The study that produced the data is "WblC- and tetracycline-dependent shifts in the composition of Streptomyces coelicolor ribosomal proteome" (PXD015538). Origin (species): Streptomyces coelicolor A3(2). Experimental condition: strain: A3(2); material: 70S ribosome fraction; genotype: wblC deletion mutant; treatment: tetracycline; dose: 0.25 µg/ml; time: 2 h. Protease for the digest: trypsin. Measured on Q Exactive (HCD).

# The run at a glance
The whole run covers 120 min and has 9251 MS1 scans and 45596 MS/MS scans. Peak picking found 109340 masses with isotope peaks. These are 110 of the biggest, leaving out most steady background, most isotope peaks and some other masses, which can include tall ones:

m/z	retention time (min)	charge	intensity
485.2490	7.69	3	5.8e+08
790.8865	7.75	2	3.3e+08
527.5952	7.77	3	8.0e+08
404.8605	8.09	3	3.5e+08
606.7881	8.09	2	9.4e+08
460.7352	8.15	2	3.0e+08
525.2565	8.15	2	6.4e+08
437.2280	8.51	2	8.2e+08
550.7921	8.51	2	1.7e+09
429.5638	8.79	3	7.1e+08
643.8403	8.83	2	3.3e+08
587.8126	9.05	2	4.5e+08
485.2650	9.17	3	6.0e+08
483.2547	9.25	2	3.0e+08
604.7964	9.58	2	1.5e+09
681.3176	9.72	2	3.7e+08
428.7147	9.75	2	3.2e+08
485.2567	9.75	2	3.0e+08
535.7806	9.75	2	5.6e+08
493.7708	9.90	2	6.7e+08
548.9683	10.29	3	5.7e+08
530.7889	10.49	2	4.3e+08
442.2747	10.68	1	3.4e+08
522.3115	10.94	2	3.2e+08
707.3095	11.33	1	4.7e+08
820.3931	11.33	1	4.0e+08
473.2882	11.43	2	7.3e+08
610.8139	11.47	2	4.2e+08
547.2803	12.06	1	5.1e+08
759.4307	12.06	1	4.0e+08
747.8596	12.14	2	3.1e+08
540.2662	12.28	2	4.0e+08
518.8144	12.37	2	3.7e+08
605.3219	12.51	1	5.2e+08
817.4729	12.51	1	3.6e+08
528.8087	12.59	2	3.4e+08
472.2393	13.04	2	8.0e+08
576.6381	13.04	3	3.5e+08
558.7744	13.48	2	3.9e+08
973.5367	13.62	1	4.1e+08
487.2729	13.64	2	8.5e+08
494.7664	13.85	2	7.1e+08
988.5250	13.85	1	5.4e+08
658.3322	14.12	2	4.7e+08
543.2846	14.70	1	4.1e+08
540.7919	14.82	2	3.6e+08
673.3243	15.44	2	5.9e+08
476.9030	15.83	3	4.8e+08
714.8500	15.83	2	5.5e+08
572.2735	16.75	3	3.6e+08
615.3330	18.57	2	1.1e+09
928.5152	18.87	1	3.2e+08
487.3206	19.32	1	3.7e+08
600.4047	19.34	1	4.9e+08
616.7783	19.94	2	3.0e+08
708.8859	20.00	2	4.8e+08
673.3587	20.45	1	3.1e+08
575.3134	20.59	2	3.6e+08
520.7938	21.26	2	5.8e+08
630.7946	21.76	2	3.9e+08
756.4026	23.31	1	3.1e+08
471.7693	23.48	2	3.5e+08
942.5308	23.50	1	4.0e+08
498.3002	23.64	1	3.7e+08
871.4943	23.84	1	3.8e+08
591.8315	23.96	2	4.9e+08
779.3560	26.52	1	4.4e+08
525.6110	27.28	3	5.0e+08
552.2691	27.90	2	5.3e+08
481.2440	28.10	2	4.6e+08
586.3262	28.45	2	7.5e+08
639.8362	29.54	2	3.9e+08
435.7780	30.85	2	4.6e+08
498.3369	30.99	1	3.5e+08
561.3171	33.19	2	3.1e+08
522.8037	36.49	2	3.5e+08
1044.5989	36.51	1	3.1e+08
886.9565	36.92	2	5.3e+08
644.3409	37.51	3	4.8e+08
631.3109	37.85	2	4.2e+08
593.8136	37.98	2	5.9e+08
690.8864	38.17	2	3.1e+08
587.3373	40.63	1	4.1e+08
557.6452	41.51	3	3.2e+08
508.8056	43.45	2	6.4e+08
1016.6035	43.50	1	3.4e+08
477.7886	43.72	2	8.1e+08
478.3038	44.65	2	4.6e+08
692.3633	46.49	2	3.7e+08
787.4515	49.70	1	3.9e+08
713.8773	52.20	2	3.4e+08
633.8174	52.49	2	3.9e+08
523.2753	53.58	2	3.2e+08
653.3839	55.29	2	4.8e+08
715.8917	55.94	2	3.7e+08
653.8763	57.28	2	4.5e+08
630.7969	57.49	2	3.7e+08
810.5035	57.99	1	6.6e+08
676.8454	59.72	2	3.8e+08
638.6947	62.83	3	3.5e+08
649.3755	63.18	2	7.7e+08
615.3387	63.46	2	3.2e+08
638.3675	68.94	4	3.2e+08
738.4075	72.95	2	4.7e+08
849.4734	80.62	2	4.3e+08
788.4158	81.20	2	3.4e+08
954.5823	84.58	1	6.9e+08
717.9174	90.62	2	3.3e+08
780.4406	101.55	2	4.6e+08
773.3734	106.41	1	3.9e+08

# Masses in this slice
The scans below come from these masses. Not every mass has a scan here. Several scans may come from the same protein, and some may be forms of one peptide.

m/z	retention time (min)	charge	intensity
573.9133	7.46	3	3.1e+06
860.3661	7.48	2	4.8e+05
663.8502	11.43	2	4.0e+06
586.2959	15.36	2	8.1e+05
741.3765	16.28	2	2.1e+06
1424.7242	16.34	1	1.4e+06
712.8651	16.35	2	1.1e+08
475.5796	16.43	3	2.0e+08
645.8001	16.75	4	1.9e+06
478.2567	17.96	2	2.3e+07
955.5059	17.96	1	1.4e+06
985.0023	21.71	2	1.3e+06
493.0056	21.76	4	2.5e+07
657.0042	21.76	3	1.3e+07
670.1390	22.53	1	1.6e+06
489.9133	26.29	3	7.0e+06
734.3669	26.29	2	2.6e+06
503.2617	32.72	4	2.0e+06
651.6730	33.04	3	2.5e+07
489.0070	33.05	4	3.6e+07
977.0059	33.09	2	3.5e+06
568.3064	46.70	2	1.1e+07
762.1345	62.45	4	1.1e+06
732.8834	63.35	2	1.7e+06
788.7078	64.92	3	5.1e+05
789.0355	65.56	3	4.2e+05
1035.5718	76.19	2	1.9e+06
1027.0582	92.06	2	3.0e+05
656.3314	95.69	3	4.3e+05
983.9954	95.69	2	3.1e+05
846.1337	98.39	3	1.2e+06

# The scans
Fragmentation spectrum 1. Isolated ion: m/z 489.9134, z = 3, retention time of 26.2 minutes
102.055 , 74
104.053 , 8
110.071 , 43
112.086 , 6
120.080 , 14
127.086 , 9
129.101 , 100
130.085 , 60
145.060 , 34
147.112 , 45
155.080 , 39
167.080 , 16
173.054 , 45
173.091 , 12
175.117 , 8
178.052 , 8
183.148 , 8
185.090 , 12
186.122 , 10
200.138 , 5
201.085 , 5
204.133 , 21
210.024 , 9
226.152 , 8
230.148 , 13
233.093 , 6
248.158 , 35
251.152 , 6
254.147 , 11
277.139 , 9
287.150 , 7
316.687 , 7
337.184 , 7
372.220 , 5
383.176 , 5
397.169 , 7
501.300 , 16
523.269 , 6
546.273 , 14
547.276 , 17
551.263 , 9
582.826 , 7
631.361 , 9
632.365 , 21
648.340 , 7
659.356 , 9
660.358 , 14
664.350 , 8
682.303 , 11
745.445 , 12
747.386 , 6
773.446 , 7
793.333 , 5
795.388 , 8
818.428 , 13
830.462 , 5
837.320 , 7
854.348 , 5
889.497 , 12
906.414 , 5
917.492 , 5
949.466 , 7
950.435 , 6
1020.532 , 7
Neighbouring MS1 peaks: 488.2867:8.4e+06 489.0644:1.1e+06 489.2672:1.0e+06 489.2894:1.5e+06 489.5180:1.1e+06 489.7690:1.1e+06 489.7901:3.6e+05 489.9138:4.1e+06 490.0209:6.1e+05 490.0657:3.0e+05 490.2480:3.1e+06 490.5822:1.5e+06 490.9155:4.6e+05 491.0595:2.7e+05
Fragment matches: {"y1 +K": 147.112, "y2 +T": 248.158, "y5 +PGV": 501.300, "y5++": 251.152, "y7++ +EL": 372.220, "y11++": 582.826, "y12++ +M": 648.340, "b1 +(carb)-E": 173.054, "b7": 854.348, "y1-H2O": 129.101, "y1-NH3": 130.085, "y2-H2O": 230.148, "b7-NH3": 837.320, "a1": 145.060, "internal-PGV": 254.147, "imm. E": 102.055, "imm. M": 104.053, "imm. H": 110.071, "imm. R-NH3": 112.086}
Match: (carb)-EMAHRGELPGVTK
Confidence: 90%
Protein: Small ribosomal subunit protein uS14B (rpsZ, P66417)

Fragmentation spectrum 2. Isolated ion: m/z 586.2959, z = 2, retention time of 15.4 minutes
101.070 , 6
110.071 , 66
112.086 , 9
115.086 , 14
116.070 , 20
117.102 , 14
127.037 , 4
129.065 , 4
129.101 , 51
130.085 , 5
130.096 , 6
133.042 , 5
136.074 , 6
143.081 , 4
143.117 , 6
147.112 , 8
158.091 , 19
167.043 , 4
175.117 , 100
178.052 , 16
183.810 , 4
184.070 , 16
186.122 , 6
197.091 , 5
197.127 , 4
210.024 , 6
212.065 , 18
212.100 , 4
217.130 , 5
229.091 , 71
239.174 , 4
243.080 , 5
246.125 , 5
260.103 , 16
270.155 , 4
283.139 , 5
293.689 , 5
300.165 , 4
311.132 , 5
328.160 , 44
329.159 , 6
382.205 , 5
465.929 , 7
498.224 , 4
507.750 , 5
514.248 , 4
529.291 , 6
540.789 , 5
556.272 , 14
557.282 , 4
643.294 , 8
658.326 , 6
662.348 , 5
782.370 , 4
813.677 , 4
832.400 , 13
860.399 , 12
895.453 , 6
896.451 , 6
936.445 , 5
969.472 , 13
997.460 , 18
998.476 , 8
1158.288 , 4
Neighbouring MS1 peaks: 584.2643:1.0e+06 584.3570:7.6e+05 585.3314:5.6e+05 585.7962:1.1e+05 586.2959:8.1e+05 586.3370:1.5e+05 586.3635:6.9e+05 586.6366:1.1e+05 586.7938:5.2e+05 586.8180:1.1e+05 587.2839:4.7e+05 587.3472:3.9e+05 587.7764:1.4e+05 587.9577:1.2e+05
Fragment matches: {"y1 +R": 175.117, "y4 +MAH": 514.248, "y5 +E": 643.294, "b2 +VC(cam)": 260.103, "b4 +LR": 529.291, "b5 +E": 658.326, "b7 +MA": 860.399, "b8 +H": 997.460, "y1-NH3": 158.091, "y6-NH3": 782.370, "y7-NH3": 895.453, "imm. H": 110.071, "imm. R-NH3": 112.086, "imm. C(cam)": 133.042, "y7-NH3 13C": 896.451}
Match: VC(cam)LREMAHR
Confidence: 90%
Protein: Small ribosomal subunit protein uS14B (rpsZ, P66417)

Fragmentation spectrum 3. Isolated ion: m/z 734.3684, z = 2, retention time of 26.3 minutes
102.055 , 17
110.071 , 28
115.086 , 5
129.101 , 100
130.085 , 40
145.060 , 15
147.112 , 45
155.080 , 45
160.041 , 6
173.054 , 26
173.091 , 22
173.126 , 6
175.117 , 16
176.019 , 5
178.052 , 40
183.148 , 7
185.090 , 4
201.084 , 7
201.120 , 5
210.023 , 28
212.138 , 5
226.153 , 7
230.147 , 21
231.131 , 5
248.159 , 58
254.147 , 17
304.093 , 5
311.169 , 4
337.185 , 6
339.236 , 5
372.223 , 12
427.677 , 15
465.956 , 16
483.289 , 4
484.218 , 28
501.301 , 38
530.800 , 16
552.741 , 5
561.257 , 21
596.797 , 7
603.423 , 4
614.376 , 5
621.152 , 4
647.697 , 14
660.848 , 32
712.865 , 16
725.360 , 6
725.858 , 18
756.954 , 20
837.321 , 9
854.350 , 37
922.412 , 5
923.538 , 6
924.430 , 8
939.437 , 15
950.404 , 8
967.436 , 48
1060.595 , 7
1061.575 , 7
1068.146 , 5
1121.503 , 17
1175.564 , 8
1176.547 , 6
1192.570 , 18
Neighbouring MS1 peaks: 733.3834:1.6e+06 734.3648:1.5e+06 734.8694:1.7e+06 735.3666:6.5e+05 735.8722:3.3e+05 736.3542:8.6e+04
Same neutral mass as scan 1, at another charge and at about the same time. Recurring here: scan 1's b1, b7, y1, y2, y5 and y7++.
Fragment matches: {"y1 +K": 147.112, "y2 +T": 248.159, "y5 +PGV": 501.301, "y6 +L": 614.376, "y7++ +E": 372.223, "b1 +(carb)-E": 173.054, "b2 +M": 304.093, "b7": 854.350, "b7++": 427.677, "b8 +L": 967.436, "b8++": 484.218, "b10 +PG": 1121.503, "b10++": 561.257, "y1-H2O": 129.101, "y1-NH3": 130.085, "y2-H2O": 230.147, "y2-NH3": 231.131, "y5-H2O": 483.289, "b7-NH3": 837.321, "b8-NH3": 950.404, "b10-NH3++": 552.741, "a1": 145.060, "a8": 939.437, "prec-H2O++": 725.360, "prec-NH3++": 725.858, "internal-PG": 155.080, "internal-VT-CO": 173.126, "internal-VT": 201.120, "internal-PGV": 254.147, "imm. E": 102.055, "imm. H": 110.071}
Match: (carb)-EMAHRGELPGVTK
Confidence: 90%
Protein: Small ribosomal subunit protein uS14B (rpsZ, P66417)

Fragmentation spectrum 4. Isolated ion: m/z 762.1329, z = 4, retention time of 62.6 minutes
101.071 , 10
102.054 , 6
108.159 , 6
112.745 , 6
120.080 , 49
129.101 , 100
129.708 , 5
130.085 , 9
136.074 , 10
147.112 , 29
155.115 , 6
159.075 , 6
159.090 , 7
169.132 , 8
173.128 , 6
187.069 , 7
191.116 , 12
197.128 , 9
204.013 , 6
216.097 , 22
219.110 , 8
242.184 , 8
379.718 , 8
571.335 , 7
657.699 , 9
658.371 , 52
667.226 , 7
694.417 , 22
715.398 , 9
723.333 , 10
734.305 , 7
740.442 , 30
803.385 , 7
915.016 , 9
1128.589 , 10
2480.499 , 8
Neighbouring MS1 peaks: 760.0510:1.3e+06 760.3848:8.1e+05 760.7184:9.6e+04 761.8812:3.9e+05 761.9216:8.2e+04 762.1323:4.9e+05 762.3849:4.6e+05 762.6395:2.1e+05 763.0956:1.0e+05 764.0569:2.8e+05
Fragment matches: no assignments
Match: none found

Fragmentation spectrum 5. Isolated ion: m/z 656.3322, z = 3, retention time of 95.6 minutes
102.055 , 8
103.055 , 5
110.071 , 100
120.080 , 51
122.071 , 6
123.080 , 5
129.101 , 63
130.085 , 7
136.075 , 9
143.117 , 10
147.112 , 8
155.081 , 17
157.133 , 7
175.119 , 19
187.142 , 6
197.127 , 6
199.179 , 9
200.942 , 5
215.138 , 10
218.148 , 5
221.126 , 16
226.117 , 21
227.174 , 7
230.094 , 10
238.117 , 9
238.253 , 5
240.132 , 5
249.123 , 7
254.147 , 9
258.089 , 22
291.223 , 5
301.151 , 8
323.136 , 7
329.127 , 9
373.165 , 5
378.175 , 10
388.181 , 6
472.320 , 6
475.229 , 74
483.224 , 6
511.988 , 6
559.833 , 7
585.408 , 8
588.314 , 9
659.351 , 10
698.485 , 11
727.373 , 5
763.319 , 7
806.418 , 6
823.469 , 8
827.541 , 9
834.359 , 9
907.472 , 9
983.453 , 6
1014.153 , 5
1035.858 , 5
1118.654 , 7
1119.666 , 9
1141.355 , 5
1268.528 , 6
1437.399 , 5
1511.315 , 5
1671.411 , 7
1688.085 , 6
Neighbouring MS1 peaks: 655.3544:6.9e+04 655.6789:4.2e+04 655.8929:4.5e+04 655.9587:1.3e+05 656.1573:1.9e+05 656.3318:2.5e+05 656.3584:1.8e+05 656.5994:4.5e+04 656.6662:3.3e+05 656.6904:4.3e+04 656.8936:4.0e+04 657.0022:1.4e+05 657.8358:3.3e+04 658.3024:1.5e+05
Fragment matches: {"y1 +K": 147.112, "y2 +A": 218.148, "y3 +C(cam)": 378.175, "y4 +P": 475.229, "y4++": 238.117, "y5 +L": 588.314, "y6 +A": 659.351, "y7 +F": 806.418, "y8 +T": 907.472, "b3 +DGK": 301.151, "b4 +S": 388.181, "b7 +PYD": 763.319, "b8 +A": 834.359, "y1-H2O": 129.101, "y1-NH3": 130.085, "b7-H2O++": 373.165, "internal-PC(cam)A": 329.127, "imm. F": 120.080, "imm. Y": 136.075}
Match: DGKSPYDALLTFALPC(cam)AK
Confidence: 99%
Protein: Secreted protein (SCO2321, Q9KXJ9)

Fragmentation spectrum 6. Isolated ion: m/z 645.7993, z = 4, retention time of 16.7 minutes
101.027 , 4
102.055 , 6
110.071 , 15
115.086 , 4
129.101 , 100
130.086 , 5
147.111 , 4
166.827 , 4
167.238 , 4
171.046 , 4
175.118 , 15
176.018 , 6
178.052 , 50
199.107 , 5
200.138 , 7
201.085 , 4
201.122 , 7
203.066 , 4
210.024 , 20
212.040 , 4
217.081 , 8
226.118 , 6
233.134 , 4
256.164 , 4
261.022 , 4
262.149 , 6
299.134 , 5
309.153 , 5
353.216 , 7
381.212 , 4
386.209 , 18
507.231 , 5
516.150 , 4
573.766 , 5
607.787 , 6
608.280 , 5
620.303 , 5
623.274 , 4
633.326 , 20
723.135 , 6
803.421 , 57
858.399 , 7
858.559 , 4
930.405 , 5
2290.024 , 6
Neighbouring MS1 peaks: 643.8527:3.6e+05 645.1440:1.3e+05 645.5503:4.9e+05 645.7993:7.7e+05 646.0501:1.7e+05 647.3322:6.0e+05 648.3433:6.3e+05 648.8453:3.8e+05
Fragment matches: no assignments
Match: unidentified

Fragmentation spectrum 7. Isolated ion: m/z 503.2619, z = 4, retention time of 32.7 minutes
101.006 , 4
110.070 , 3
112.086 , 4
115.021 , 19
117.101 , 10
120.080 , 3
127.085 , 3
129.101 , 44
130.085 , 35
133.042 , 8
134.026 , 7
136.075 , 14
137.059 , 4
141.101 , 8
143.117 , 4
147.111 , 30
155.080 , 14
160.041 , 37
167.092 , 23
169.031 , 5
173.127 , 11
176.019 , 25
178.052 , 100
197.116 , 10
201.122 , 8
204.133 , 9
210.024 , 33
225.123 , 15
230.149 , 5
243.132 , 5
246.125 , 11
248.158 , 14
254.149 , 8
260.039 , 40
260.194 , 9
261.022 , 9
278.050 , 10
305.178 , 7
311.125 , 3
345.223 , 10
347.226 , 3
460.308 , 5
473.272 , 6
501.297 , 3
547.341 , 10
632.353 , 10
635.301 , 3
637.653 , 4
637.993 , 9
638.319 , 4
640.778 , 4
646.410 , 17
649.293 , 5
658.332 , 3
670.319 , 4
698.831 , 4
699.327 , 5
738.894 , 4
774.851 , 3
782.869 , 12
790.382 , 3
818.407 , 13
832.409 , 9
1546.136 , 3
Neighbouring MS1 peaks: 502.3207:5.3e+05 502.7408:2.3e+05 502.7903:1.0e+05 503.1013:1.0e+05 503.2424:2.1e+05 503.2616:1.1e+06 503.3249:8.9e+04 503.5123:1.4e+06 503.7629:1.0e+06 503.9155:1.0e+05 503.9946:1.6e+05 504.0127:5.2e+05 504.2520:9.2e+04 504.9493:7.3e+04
Fragment matches: {"y1 +K": 147.111, "y2 +T": 248.158, "y3 +V": 347.226, "y5 +PG": 501.297, "b11++": 698.831, "b14++ +LPG": 832.409, "y1-NH3": 130.085, "y2-H2O": 230.149, "a1": 129.101, "imm. H": 110.070, "imm. R-NH3": 112.086, "imm. C(cam)": 133.042, "b11++ 13C": 699.327}
Match: (cam)-VC(cam)LREMAHRGELPGVTK
Confidence: 15%
Close rivals: VC(cam)LREMAH(cam)RGELPGVTK - 15%; VC(cam)LREM(cam)AHRGELPGVTK - 5%
Localization is not certain.
Protein: Small ribosomal subunit protein uS14B (rpsZ, P66417), if the peptide is right

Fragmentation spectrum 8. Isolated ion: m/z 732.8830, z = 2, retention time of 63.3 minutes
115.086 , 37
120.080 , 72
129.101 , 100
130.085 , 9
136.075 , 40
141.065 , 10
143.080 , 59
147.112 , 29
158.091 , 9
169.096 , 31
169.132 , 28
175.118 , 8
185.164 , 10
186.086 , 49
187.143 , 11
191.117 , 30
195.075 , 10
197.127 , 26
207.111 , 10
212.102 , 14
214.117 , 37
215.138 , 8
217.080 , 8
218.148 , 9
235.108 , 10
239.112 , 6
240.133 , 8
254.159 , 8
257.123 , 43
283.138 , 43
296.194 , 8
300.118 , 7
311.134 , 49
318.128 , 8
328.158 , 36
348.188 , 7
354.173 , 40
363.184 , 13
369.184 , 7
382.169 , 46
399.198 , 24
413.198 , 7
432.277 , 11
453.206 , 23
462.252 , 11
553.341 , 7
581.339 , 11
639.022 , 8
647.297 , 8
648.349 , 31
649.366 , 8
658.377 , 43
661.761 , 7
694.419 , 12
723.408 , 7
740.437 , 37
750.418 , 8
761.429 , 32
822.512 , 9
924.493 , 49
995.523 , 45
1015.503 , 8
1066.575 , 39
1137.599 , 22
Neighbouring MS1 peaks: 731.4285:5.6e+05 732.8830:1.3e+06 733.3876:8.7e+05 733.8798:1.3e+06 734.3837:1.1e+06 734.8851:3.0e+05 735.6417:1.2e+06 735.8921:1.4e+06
Fragment matches: {"y1 +K": 147.112, "y2 +A": 218.148, "y4 +TL": 432.277, "y6 +TD": 648.349, "y7 +L": 761.429, "y8 +Y": 924.493, "y9 +A": 995.523, "y10 +A": 1066.575, "y11 +A": 1137.599, "b2 +AA": 143.080, "b3 +A": 214.117, "b4 +N": 328.158, "b5 +A": 399.198, "y1-H2O": 129.101, "y1-NH3": 130.085, "b4-NH3": 311.134, "b5-NH3": 382.169, "b6-NH3": 453.206, "a2": 115.086, "internal-AN-CO": 158.091, "internal-AN": 186.086, "internal-LT-CO": 187.143, "internal-LT-H2O": 197.127, "internal-LT": 215.138, "internal-TD": 217.080, "internal-AAN": 257.123, "internal-TDT-H2O": 300.118, "internal-TDT": 318.128, "internal-AYL": 348.188, "imm. Y": 136.075}
Match: AAANAAAYLTDTLAK
Confidence: 99%
Protein: Secreted protein (SCO2321, Q9KXJ9)

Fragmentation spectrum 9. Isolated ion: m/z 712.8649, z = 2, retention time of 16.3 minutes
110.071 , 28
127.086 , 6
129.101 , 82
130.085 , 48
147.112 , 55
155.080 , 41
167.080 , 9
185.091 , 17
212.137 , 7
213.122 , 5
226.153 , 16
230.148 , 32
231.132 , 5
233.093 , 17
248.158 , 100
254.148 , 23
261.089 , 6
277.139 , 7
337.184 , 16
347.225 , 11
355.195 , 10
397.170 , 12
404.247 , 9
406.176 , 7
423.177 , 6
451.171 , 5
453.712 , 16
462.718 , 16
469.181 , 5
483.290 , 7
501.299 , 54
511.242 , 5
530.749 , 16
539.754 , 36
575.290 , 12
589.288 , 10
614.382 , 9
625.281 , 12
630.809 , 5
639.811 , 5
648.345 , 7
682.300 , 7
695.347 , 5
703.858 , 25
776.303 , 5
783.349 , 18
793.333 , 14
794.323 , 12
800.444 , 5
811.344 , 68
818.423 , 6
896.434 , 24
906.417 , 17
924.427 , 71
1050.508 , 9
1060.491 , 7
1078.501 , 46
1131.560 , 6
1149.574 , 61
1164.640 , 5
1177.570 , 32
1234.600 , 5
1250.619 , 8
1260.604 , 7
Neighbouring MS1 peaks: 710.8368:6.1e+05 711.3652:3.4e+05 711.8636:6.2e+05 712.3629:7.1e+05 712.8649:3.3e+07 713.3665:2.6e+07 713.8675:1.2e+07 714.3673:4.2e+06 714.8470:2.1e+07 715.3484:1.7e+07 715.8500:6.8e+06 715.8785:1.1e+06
Against scan 1, this peptide measures about 43.00 Da lighter. The peaks in common include that scan's y1, y2, y5 and y12++. Shifted by that mass: scan 1's b7 to 811.344.
Fragment matches: {"y1 +K": 147.112, "y2 +T": 248.158, "y3 +V": 347.225, "y4 +G": 404.247, "y5 +P": 501.299, "y6 +L": 614.382, "y8 +GE": 800.444, "y11 +AHR": 1164.640, "y12++ +M": 648.345, "b2 +EM": 261.089, "b4 +AH": 469.181, "b5 +R": 625.281, "b6 +G": 682.300, "b7 +E": 811.344, "b7++": 406.176, "b8 +L": 924.427, "b8++": 462.718, "b9++ +P": 511.242, "b10 +G": 1078.501, "b10++": 539.754, "b11 +V": 1177.570, "b11++": 589.288, "b12++ +T": 639.811, "y1-H2O": 129.101, "y1-NH3": 130.085, "y2-H2O": 230.148, "y2-NH3": 231.132, "y5-H2O": 483.290, "b4-H2O": 451.171, "b7-H2O": 793.333, "b7-NH3": 794.323, "b7-H2O++": 397.170, "b8-H2O": 906.417, "b8-H2O++": 453.712, "b10-H2O": 1060.491, "b10-H2O++": 530.749, "b12-H2O": 1260.604, "b12-H2O++": 630.809, "a2": 233.093, "a7": 783.349, "a8": 896.434, "a10": 1050.508, "a11": 1149.574, "prec-H2O++": 703.858, "internal-PG-CO": 127.086, "internal-PG": 155.080, "internal-PGV": 254.148, "internal-PGVT": 355.195, "imm. H": 110.071}
Match: EMAHRGELPGVTK
Confidence: 99%
Protein: Small ribosomal subunit protein uS14B (rpsZ, P66417)

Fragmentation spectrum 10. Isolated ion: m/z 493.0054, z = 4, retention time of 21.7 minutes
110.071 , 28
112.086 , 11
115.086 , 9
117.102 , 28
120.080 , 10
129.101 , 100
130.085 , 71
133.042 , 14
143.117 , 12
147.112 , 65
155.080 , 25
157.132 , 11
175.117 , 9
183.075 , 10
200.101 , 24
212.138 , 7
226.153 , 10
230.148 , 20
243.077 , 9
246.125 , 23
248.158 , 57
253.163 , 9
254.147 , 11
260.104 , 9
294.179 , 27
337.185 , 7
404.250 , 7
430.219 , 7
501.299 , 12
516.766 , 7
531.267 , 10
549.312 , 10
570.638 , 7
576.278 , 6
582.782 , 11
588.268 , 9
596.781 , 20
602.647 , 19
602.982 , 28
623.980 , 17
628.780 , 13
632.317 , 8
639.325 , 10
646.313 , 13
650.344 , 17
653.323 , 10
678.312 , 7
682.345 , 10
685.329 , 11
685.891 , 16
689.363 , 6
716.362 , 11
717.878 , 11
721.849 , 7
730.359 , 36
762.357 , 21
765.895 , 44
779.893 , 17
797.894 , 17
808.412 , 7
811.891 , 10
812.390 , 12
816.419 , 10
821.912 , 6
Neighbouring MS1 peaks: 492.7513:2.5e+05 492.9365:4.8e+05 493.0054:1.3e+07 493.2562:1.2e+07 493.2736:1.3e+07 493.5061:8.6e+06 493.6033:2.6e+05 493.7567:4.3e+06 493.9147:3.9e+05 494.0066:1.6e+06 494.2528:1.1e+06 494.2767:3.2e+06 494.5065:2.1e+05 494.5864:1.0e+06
Relative to scan 9, the neutral mass is about 544.28 Da heavier. Recurring here: that scan's y1, y2, y4 and y5. Shifted by that mass, divided by the ion's charge: that scan's b7++ to 678.312 (b11++ here), b10++ to 811.891 (b14++ here).
Fragment matches: {"y1 +K": 147.112, "y2 +T": 248.158, "y4 +GV": 404.250, "y5 +P": 501.299, "y15+++": 570.638, "y16+++ +C(cam)": 623.980, "b2 +VC(cam)": 260.104, "b11++": 678.312, "b14++ +LPG": 811.891, "y1-H2O": 129.101, "y1-NH3": 130.085, "y2-H2O": 230.148, "b9-H2O++": 576.278, "internal-PGV": 254.147, "internal-C(cam)LR": 430.219, "imm. H": 110.071, "imm. R-NH3": 112.086, "imm. C(cam)": 133.042, "b14++ 13C": 812.390}
Match: VC(cam)LREM(ox)AHRGELPGVTK
Confidence: 99%
Protein: Small ribosomal subunit protein uS14B (rpsZ, P66417)

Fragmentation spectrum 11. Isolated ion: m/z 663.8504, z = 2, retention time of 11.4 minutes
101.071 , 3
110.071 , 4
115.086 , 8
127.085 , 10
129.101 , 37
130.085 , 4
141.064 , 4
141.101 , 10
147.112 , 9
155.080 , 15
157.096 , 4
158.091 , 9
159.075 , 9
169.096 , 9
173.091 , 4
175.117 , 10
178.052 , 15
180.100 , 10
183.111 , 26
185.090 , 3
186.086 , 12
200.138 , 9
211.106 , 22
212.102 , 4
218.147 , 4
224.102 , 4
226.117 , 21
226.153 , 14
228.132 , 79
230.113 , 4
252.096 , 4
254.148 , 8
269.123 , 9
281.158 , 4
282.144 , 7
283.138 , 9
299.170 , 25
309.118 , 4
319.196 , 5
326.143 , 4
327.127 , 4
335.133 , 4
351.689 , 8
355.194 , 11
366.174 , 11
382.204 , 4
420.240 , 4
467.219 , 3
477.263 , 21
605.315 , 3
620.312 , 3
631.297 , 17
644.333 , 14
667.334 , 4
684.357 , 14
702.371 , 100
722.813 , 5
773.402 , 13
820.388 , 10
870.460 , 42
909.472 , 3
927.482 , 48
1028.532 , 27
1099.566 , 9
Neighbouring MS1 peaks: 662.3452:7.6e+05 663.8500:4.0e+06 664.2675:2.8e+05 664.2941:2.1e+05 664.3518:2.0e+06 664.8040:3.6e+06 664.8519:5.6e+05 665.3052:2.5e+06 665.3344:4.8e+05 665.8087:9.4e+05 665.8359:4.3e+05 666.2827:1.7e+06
Fragment matches: {"y1 +K": 147.112, "y2 +A": 218.147, "y3 +T": 319.196, "y4 +T": 420.240, "y5 +G": 477.263, "y6 +Q": 605.315, "y7 +P": 702.371, "y7++": 351.689, "y8 +A": 773.402, "y9 +P": 870.460, "y10 +G": 927.482, "y11 +T": 1028.532, "y12 +A": 1099.566, "b2 +LN": 228.132, "b3 +A": 299.170, "y1-H2O": 129.101, "y1-NH3": 130.085, "y7-H2O": 684.357, "y10-H2O": 909.472, "b2-NH3": 211.106, "b3-H2O": 281.158, "b3-NH3": 282.144, "b4-H2O": 382.204, "a2": 200.138, "internal-GP-CO": 127.085, "internal-TG-H2O": 141.064, "internal-PA-CO": 141.101, "internal-GP": 155.080, "internal-NA-CO": 158.091, "internal-TG": 159.075, "internal-PA": 169.096, "internal-AT": 173.091, "internal-NA": 186.086, "internal-ATG-H2O": 212.102, "internal-PQ": 226.117, "internal-ATG": 230.113, "internal-PQG": 283.138, "imm. Q": 101.071}
Match: LNATGPAPQGTTAK
Confidence: 99%
Protein: Secreted protein (SCO2321, Q9KXJ9)

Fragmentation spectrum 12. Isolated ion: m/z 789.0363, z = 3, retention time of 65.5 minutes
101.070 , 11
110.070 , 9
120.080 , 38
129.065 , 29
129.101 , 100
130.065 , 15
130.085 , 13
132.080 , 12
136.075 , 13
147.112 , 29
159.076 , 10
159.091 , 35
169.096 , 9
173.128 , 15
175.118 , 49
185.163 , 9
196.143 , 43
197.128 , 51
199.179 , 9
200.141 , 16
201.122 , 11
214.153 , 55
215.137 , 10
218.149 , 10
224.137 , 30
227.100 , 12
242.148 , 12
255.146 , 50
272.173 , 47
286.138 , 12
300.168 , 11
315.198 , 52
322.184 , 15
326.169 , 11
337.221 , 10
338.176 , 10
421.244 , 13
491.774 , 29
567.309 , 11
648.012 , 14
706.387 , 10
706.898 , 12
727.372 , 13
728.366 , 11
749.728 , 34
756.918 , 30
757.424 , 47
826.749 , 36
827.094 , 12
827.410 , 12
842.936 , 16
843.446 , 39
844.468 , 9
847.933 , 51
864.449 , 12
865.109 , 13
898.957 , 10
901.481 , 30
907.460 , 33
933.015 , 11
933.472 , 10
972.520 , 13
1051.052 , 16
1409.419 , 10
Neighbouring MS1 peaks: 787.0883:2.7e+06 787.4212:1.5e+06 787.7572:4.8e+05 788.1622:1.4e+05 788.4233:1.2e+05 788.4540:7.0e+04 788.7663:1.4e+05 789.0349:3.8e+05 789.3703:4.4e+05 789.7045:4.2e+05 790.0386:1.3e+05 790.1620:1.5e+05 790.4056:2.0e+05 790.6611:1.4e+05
Fragment matches: {"y1 +K": 147.112, "y2 +A": 218.149, "y3 +P": 315.198, "y8": 901.481, "y9 +A": 972.520, "b2 +WL": 300.168, "y1-H2O": 129.101, "y1-NH3": 130.085, "y2-NH3": 201.122, "a2": 272.173, "imm. Q": 101.070, "imm. F": 120.080, "imm. W": 159.091}
Match: WLTDQQC(cam)AN(deam)GAFAPFRADPAK
Confidence: 75%
Close rivals: WLTDQQ(deam)C(cam)ANGAFAPFRADPAK - 5%; WLTDQ(deam)QC(cam)ANGAFAPFRADPAK - 5%
Protein: Secreted protein (SCO2321, Q9KXJ9)

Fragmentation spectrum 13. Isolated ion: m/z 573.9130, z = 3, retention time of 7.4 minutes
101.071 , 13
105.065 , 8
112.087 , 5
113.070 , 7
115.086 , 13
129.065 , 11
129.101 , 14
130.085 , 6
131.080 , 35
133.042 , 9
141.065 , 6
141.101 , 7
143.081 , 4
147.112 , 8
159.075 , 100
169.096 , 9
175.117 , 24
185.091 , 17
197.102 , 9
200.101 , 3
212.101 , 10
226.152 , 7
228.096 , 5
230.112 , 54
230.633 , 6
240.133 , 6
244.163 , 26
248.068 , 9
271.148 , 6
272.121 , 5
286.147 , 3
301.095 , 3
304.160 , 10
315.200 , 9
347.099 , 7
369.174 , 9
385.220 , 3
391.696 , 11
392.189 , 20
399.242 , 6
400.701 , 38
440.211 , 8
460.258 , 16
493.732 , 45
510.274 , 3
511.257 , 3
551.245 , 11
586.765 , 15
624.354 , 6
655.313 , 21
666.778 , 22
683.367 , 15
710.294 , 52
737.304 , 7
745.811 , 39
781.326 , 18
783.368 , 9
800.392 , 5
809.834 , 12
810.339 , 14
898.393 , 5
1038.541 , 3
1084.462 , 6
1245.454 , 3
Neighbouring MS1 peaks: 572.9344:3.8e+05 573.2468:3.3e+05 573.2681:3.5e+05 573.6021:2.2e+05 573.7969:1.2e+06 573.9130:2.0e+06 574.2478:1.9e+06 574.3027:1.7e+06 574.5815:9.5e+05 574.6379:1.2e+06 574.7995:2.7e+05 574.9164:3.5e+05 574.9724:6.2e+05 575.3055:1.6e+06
Fragment matches: {"y1 +R": 175.117, "y2 +E": 304.160, "y3 +R": 460.258, "y3++": 230.633, "y6 +QPD": 800.392, "y6++": 400.701, "y8++ +AD": 493.732, "y9++ +D": 551.245, "y10++ +A": 586.765, "y11++ +C(cam)": 666.778, "y12++ +S": 710.294, "y13++ +A": 745.811, "y14++ +A": 781.326, "y15++ +G": 809.834, "b2 +TG": 159.075, "b3 +A": 230.112, "y2-H2O": 286.147, "y5-NH3": 655.313, "y6-NH3": 783.368, "y6-H2O++": 391.696, "y6-NH3++": 392.189, "y7-NH3": 898.393, "y9-NH3": 1084.462, "y13-NH3++": 737.304, "b2-H2O": 141.065, "b3-H2O": 212.101, "a2": 131.080, "internal-AA-CO": 115.086, "internal-GA": 129.065, "internal-AA": 143.081, "internal-GAA": 200.101, "internal-SC(cam)": 248.068, "internal-C(cam)AD": 347.099, "imm. Q": 101.071, "imm. R-NH3": 112.087, "imm. C(cam)": 133.042, "y15++ 13C": 810.339}
Match: TGAASC(cam)ADADQPDRER
Confidence: 99%
Protein: Secreted protein (SCO2321, Q9KXJ9)

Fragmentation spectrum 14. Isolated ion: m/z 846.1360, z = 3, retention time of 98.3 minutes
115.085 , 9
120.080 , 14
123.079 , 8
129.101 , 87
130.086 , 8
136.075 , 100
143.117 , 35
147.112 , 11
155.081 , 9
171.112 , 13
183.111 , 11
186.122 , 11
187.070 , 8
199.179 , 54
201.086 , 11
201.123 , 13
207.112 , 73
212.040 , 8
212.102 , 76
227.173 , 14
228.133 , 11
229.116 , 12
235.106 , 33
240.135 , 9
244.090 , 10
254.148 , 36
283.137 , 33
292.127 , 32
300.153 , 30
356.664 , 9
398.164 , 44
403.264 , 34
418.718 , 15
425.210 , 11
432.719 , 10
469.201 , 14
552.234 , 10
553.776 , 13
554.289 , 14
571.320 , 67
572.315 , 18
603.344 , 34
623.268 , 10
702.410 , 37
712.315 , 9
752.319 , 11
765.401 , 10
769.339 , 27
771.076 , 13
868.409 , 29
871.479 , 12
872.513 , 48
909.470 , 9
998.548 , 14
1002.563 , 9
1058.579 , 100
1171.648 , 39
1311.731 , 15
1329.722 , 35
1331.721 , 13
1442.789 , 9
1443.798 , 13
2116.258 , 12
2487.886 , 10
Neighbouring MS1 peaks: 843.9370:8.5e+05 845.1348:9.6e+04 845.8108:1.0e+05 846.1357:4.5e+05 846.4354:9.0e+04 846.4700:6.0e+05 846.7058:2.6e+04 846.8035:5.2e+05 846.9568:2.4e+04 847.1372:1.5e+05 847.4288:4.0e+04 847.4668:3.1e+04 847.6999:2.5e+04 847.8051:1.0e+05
Fragment matches: {"y1 +K": 147.112, "y4 +AGK": 403.264, "y6 +AE": 603.344, "y7 +V": 702.410, "y9 +GL": 872.513, "y11 +GE": 1058.579, "y12 +L": 1171.648, "y14 +GT": 1329.722, "y15 +L": 1442.789, "b2 +LL": 227.173, "y1-H2O": 129.101, "y1-NH3": 130.086, "y14-H2O": 1311.731, "a2": 199.179, "internal-AGV": 228.133, "internal-GEG": 244.090, "internal-PNA": 283.137, "internal-LGE": 300.153, "internal-PNAD": 398.164, "internal-PNADA": 469.201, "y15 13C": 1443.798}
Match: LLPNADATAAGVLGTLGEGLVAEAGKK
Confidence: 90%
Protein: Secreted protein (SCO2321, Q9KXJ9)

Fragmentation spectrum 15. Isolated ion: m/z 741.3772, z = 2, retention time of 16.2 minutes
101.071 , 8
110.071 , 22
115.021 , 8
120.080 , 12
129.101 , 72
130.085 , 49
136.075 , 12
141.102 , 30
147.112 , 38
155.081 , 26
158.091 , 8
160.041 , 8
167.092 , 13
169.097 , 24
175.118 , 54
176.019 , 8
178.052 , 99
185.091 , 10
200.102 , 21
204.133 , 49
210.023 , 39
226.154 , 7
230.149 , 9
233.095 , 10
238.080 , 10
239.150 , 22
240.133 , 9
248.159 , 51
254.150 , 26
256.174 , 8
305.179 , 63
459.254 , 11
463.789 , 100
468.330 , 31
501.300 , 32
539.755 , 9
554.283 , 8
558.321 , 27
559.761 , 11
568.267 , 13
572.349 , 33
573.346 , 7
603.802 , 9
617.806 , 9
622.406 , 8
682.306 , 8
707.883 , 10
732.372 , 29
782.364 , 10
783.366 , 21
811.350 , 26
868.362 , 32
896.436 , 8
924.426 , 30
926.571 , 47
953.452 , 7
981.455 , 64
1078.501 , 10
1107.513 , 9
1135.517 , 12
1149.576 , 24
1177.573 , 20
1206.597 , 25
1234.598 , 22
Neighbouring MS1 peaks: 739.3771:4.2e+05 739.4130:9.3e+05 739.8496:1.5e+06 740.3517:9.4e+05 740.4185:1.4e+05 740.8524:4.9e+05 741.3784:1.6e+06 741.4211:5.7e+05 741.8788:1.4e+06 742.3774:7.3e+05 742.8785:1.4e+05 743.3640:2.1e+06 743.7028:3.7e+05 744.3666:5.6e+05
Fragment matches: {"y1 +K": 147.112, "y2 +T": 248.159, "y5 +PGV": 501.300, "b5": 682.306, "b7 +GE": 868.362, "b8 +L": 981.455, "b9 +P": 1078.501, "b9++": 539.755, "b10 +G": 1135.517, "b10++": 568.267, "b11 +V": 1234.598, "b11++": 617.806, "y1-H2O": 129.101, "y1-NH3": 130.085, "y2-H2O": 230.149, "b10-NH3++": 559.761, "a2": 233.095, "a8": 953.452, "a11": 1206.597, "prec-H2O++": 732.372, "internal-PGV": 254.150, "imm. H": 110.071}
Match: EMAH(cam)RGELPGVTK
Confidence: 45%
Close rivals: (cam)-EMAHRGELPGVTK - 15%; EM(cam)AHRGELPGVTK - 5%
Localization is not certain.
Protein: Small ribosomal subunit protein uS14B (rpsZ, P66417), if the peptide is right

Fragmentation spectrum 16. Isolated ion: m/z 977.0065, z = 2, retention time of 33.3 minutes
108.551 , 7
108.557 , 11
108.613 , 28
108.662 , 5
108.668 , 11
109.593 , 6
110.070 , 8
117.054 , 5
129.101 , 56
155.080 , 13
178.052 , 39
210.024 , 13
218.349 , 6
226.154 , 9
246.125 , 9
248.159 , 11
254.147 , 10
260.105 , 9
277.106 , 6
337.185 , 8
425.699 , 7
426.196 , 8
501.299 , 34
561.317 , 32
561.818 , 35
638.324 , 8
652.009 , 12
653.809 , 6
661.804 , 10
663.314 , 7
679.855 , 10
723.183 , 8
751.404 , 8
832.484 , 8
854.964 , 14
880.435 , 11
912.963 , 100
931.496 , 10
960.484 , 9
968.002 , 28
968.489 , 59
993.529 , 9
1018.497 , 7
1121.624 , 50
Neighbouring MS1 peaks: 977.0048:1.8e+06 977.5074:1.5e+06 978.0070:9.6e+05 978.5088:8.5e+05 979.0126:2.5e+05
Relative to scan 10, this peptide measures about 15.99 Da lighter. Recurring here: that scan's b2, y2 and y5.
Fragment matches: {"y2 +TK": 248.159, "y5 +PGV": 501.299, "b2 +VC(cam)": 260.105, "y1-H2O": 129.101, "b11-NH3++": 661.804, "prec-H2O++": 968.002, "prec-NH3++": 968.489, "imm. H": 110.070}
Match: VC(cam)LREMAHRGELPGVTK
Confidence: 60%
Protein: Small ribosomal subunit protein uS14B (rpsZ, P66417), if the peptide is right

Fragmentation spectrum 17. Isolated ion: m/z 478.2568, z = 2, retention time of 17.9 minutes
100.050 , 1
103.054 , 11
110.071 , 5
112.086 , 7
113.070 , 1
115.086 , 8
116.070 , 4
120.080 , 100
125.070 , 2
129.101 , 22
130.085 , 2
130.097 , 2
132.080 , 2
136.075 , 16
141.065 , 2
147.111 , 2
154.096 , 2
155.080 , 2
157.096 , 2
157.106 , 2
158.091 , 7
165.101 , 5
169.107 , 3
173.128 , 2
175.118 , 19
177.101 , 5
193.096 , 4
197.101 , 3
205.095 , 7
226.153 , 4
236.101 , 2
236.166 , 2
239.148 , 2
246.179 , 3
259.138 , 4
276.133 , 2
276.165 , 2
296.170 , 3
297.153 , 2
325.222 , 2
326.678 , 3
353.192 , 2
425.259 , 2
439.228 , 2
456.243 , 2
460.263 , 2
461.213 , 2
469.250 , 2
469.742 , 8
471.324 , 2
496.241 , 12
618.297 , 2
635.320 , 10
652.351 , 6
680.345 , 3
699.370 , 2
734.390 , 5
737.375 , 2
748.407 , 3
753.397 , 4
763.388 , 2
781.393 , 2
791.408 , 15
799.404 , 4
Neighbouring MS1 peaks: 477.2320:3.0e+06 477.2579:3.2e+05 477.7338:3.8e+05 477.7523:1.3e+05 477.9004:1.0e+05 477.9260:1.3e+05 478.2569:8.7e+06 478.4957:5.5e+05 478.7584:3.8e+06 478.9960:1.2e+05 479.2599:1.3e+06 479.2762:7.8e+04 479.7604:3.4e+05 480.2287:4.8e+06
Fragment matches: {"y1 +R": 175.118, "y2 +T": 276.165, "y3 +Y": 439.228, "y5 +RG": 652.351, "y5++": 326.678, "b2 +FG": 205.095, "b4 +VR": 460.263, "b6 +GY": 680.345, "b7 +T": 781.393, "y1-H2O": 157.106, "y1-NH3": 158.091, "y2-NH3": 259.138, "y5-NH3": 635.320, "y6-NH3": 734.390, "y7-NH3": 791.408, "b7-H2O": 763.388, "a2": 177.101, "a7": 753.397, "prec-H2O++": 469.250, "prec-NH3++": 469.742, "internal-GV-CO": 129.101, "internal-GV": 157.096, "imm. R-NH3": 112.086, "imm. F": 120.080, "imm. Y": 136.075}
Match: FGVRGYTR
Confidence: 99%
Protein: Small ribosomal subunit protein uS14B (rpsZ, P66417)

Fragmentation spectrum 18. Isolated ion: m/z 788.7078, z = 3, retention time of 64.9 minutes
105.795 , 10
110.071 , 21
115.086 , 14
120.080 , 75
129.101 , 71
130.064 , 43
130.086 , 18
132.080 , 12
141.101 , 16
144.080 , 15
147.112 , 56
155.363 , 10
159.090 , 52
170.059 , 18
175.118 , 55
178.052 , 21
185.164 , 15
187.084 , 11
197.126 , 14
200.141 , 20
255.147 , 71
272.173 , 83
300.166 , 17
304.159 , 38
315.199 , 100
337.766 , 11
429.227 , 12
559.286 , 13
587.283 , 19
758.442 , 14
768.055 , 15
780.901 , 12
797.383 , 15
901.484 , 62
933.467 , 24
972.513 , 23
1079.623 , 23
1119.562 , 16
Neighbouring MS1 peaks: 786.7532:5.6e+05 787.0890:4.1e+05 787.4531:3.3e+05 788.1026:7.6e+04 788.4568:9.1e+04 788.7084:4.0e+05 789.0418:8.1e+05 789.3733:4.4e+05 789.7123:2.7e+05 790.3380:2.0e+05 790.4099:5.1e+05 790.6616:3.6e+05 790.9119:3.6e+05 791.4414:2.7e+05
Fragment matches: {"y1 +K": 147.112, "y3 +PA": 315.199, "y8": 901.484, "y9 +A": 972.513, "y10 +F": 1119.562, "b2 +WL": 300.166, "y1-H2O": 129.101, "y1-NH3": 130.086, "a2": 272.173, "imm. F": 120.080, "imm. W": 159.090}
Match: WLTDQQC(cam)ANGAFAPFRADPAK
Confidence: 90%
Protein: Secreted protein (SCO2321, Q9KXJ9)

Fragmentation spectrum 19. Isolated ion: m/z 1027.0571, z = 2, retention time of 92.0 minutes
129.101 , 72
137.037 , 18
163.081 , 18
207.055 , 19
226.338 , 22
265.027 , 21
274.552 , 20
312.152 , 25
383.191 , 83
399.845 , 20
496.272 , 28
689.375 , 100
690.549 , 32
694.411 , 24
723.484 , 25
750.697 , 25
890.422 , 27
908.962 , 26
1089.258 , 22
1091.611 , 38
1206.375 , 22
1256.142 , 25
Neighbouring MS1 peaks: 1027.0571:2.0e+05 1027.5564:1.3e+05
Fragment matches: {"y7": 689.375, "b3 +(pyro)-QSL": 312.152, "b4 +A": 383.191, "b5 +L": 496.272, "y1-H2O": 129.101}
Match: (pyro)-QSLALLAQDTAGVIPSSTAVK
Confidence: 60%
Protein: Secreted protein (SCO2321, Q9KXJ9), if the peptide is right

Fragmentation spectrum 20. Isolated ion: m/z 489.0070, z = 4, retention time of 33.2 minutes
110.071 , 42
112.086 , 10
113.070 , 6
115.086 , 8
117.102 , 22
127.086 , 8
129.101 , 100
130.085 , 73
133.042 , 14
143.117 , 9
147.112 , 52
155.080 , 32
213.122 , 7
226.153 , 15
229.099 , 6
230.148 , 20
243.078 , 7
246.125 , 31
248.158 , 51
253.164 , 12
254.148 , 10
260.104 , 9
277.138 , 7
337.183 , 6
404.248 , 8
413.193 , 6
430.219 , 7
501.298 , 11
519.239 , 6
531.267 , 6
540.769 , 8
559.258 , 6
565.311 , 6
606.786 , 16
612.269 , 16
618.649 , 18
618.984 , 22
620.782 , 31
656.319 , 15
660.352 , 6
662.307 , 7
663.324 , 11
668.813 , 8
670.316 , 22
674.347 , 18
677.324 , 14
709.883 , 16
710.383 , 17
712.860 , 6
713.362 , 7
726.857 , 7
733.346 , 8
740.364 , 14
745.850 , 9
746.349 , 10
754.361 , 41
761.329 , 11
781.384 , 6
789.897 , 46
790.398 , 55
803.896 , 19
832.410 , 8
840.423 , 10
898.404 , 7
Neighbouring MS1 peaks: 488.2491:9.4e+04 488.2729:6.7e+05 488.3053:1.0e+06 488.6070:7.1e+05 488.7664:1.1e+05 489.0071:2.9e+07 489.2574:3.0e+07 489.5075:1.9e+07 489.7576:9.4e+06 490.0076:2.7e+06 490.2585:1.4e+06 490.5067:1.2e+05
Against scan 10, the neutral mass is about 15.99 Da lighter. Shared peaks include scan 10's b2, y1, y2, y4 and y5. Moved by the same mass, divided by the ion's charge: scan 10's b11++ to 670.316, b14++ to 803.896, y15+++ to 565.311, y16+++ to 618.649.
Fragment matches: {"y1 +K": 147.112, "y2 +T": 248.158, "y4 +GV": 404.248, "y5 +P": 501.298, "y13++": 712.860, "y15+++ +LR": 565.311, "y16+++ +C(cam)": 618.649, "b2 +VC(cam)": 260.104, "b11++": 670.316, "b12++ +L": 726.857, "b14++ +PG": 803.896, "y1-H2O": 129.101, "y1-NH3": 130.085, "y2-H2O": 230.148, "internal-PGV": 254.148, "internal-C(cam)LR": 430.219, "internal-C(cam)LRE": 559.258, "imm. H": 110.071, "imm. R-NH3": 112.086, "imm. C(cam)": 133.042, "y16+++ 13C": 618.984, "y13++ 13C": 713.362}
Match: VC(cam)LREMAHRGELPGVTK
Confidence: 99%
Protein: Small ribosomal subunit protein uS14B (rpsZ, P66417)

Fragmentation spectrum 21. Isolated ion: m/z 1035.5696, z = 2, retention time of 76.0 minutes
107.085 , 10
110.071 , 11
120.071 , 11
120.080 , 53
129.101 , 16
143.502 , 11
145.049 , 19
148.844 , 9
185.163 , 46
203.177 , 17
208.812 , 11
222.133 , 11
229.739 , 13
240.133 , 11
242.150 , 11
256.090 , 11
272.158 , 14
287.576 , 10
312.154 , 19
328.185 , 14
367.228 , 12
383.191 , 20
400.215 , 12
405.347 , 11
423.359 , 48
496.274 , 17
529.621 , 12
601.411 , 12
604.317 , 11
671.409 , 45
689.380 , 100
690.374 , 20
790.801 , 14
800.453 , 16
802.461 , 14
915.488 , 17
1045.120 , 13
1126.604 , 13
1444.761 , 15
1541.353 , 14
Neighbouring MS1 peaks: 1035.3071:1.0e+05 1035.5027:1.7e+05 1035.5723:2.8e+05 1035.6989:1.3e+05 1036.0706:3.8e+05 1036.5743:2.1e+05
Fragment matches: {"y7": 689.380, "y8 +I": 802.461, "y15": 1444.761, "b4": 400.215, "y1-H2O": 129.101, "b3-NH3": 312.154, "b4-NH3": 383.191, "b5-NH3": 496.274, "internal-SLA": 272.158}
Match: QSLALLAQDTAGVIPSSTAVK
Confidence: 60%
Protein: Secreted protein (SCO2321, Q9KXJ9), if the peptide is right

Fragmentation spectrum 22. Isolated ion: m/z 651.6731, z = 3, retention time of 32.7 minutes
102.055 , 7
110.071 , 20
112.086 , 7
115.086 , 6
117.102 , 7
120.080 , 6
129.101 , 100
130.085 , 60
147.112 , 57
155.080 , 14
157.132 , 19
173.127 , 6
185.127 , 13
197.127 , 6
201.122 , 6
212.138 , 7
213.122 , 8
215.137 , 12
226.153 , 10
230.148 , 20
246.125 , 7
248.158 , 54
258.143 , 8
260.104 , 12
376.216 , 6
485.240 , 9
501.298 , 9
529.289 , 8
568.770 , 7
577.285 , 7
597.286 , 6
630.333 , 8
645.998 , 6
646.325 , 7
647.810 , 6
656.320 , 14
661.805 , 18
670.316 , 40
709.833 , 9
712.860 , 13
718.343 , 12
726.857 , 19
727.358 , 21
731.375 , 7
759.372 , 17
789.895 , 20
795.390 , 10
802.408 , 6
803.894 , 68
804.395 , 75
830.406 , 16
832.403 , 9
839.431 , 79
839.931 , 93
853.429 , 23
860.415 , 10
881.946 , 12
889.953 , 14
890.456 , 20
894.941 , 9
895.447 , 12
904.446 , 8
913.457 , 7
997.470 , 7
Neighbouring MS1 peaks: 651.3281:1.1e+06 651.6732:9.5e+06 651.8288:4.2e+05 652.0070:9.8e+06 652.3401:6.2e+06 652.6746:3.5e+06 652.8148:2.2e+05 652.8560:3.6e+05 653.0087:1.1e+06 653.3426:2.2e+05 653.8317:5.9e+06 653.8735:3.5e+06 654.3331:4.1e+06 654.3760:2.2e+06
The same neutral mass as scan 20, in a different charge state and at about the same time. Shared peaks include scan 20's b2, b11++, b12++, b14++, y1, y2, y5 and y13++.
Fragment matches: {"y1 +K": 147.112, "y2 +T": 248.158, "y5 +PGV": 501.298, "y13++": 712.860, "b2 +VC(cam)": 260.104, "b4 +LR": 529.289, "b8": 997.470, "b9++ +R": 577.285, "b11++ +GE": 670.316, "b12++ +L": 726.857, "b14++ +PG": 803.894, "b15++ +V": 853.429, "y1-H2O": 129.101, "y1-NH3": 130.085, "y2-H2O": 230.148, "b9-NH3++": 568.770, "b10-NH3++": 597.286, "b11-NH3++": 661.805, "b12-NH3++": 718.343, "b16-H2O++": 894.941, "prec-NH3+++": 645.998, "internal-PG": 155.080, "internal-VT-CO": 173.127, "internal-VT": 201.122, "internal-GVT": 258.143, "imm. E": 102.055, "imm. H": 110.071, "imm. R-NH3": 112.086, "b12++ 13C": 727.358, "b14++ 13C": 804.395, "b16-H2O++ 13C": 895.447}
Match: VC(cam)LREMAHRGELPGVTK
Confidence: 99%
Protein: Small ribosomal subunit protein uS14B (rpsZ, P66417)

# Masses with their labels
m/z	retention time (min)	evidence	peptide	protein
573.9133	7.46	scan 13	TGAASC(cam)ADADQPDRER	Secreted protein (Q9KXJ9)
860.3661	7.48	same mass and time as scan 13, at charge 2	TGAASC(cam)ADADQPDRER	Secreted protein (Q9KXJ9)
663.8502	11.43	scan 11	LNATGPAPQGTTAK	Secreted protein (Q9KXJ9)
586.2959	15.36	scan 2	VC(cam)LREMAHR	rpsZ
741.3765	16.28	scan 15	EMAH(cam)RGELPGVTK (only a guess)	rpsZ, if the peptide is right
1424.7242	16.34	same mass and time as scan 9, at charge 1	EMAHRGELPGVTK	rpsZ
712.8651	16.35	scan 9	EMAHRGELPGVTK	rpsZ
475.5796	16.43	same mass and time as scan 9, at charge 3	EMAHRGELPGVTK	rpsZ
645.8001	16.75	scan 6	no label	-
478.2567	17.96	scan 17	FGVRGYTR	rpsZ
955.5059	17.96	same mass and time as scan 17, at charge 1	FGVRGYTR	rpsZ
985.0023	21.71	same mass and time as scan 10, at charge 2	VC(cam)LREM(ox)AHRGELPGVTK	rpsZ
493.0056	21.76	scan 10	VC(cam)LREM(ox)AHRGELPGVTK	rpsZ
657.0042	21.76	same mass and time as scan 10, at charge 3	VC(cam)LREM(ox)AHRGELPGVTK	rpsZ
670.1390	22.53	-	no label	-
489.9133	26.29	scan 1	(carb)-EMAHRGELPGVTK	rpsZ
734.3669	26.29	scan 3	(carb)-EMAHRGELPGVTK	rpsZ
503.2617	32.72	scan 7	(cam)-VC(cam)LREMAHRGELPGVTK (only a guess)	rpsZ, if the peptide is right
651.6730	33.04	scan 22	VC(cam)LREMAHRGELPGVTK	rpsZ
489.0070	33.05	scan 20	VC(cam)LREMAHRGELPGVTK	rpsZ
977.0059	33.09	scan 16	VC(cam)LREMAHRGELPGVTK (uncertain)	rpsZ, if the peptide is right
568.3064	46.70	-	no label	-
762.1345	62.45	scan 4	no label	-
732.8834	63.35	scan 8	AAANAAAYLTDTLAK	Secreted protein (Q9KXJ9)
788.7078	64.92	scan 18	WLTDQQC(cam)ANGAFAPFRADPAK	Secreted protein (Q9KXJ9)
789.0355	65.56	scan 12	WLTDQQC(cam)AN(deam)GAFAPFRADPAK (uncertain)	Secreted protein (Q9KXJ9)
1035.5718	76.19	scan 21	QSLALLAQDTAGVIPSSTAVK (uncertain)	Secreted protein (Q9KXJ9), if the peptide is right
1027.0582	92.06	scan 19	(pyro)-QSLALLAQDTAGVIPSSTAVK (uncertain)	Secreted protein (Q9KXJ9), if the peptide is right
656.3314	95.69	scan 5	DGKSPYDALLTFALPC(cam)AK	Secreted protein (Q9KXJ9)
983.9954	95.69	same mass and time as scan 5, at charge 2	DGKSPYDALLTFALPC(cam)AK	Secreted protein (Q9KXJ9)
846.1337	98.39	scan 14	LLPNADATAAGVLGTLGEGLVAEAGKK	Secreted protein (Q9KXJ9)

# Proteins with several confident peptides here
- Scans 1, 2, 3, 9, 10, 17, 20 and 22: 4 peptides of Small ribosomal subunit protein uS14B (rpsZ, P66417). These scans cover residues 16-23 and 42-58 of its 61 residues. Scans 7, 15 and 16 may belong here too.
- Scans 5, 8, 11, 12, 13, 14 and 18: 6 peptides of Secreted protein (SCO2321, Q9KXJ9). These scans cover residues 79-99, 179-196, 213-270 and 355-368 of its 419 residues. Scans 19 and 21 may belong here too.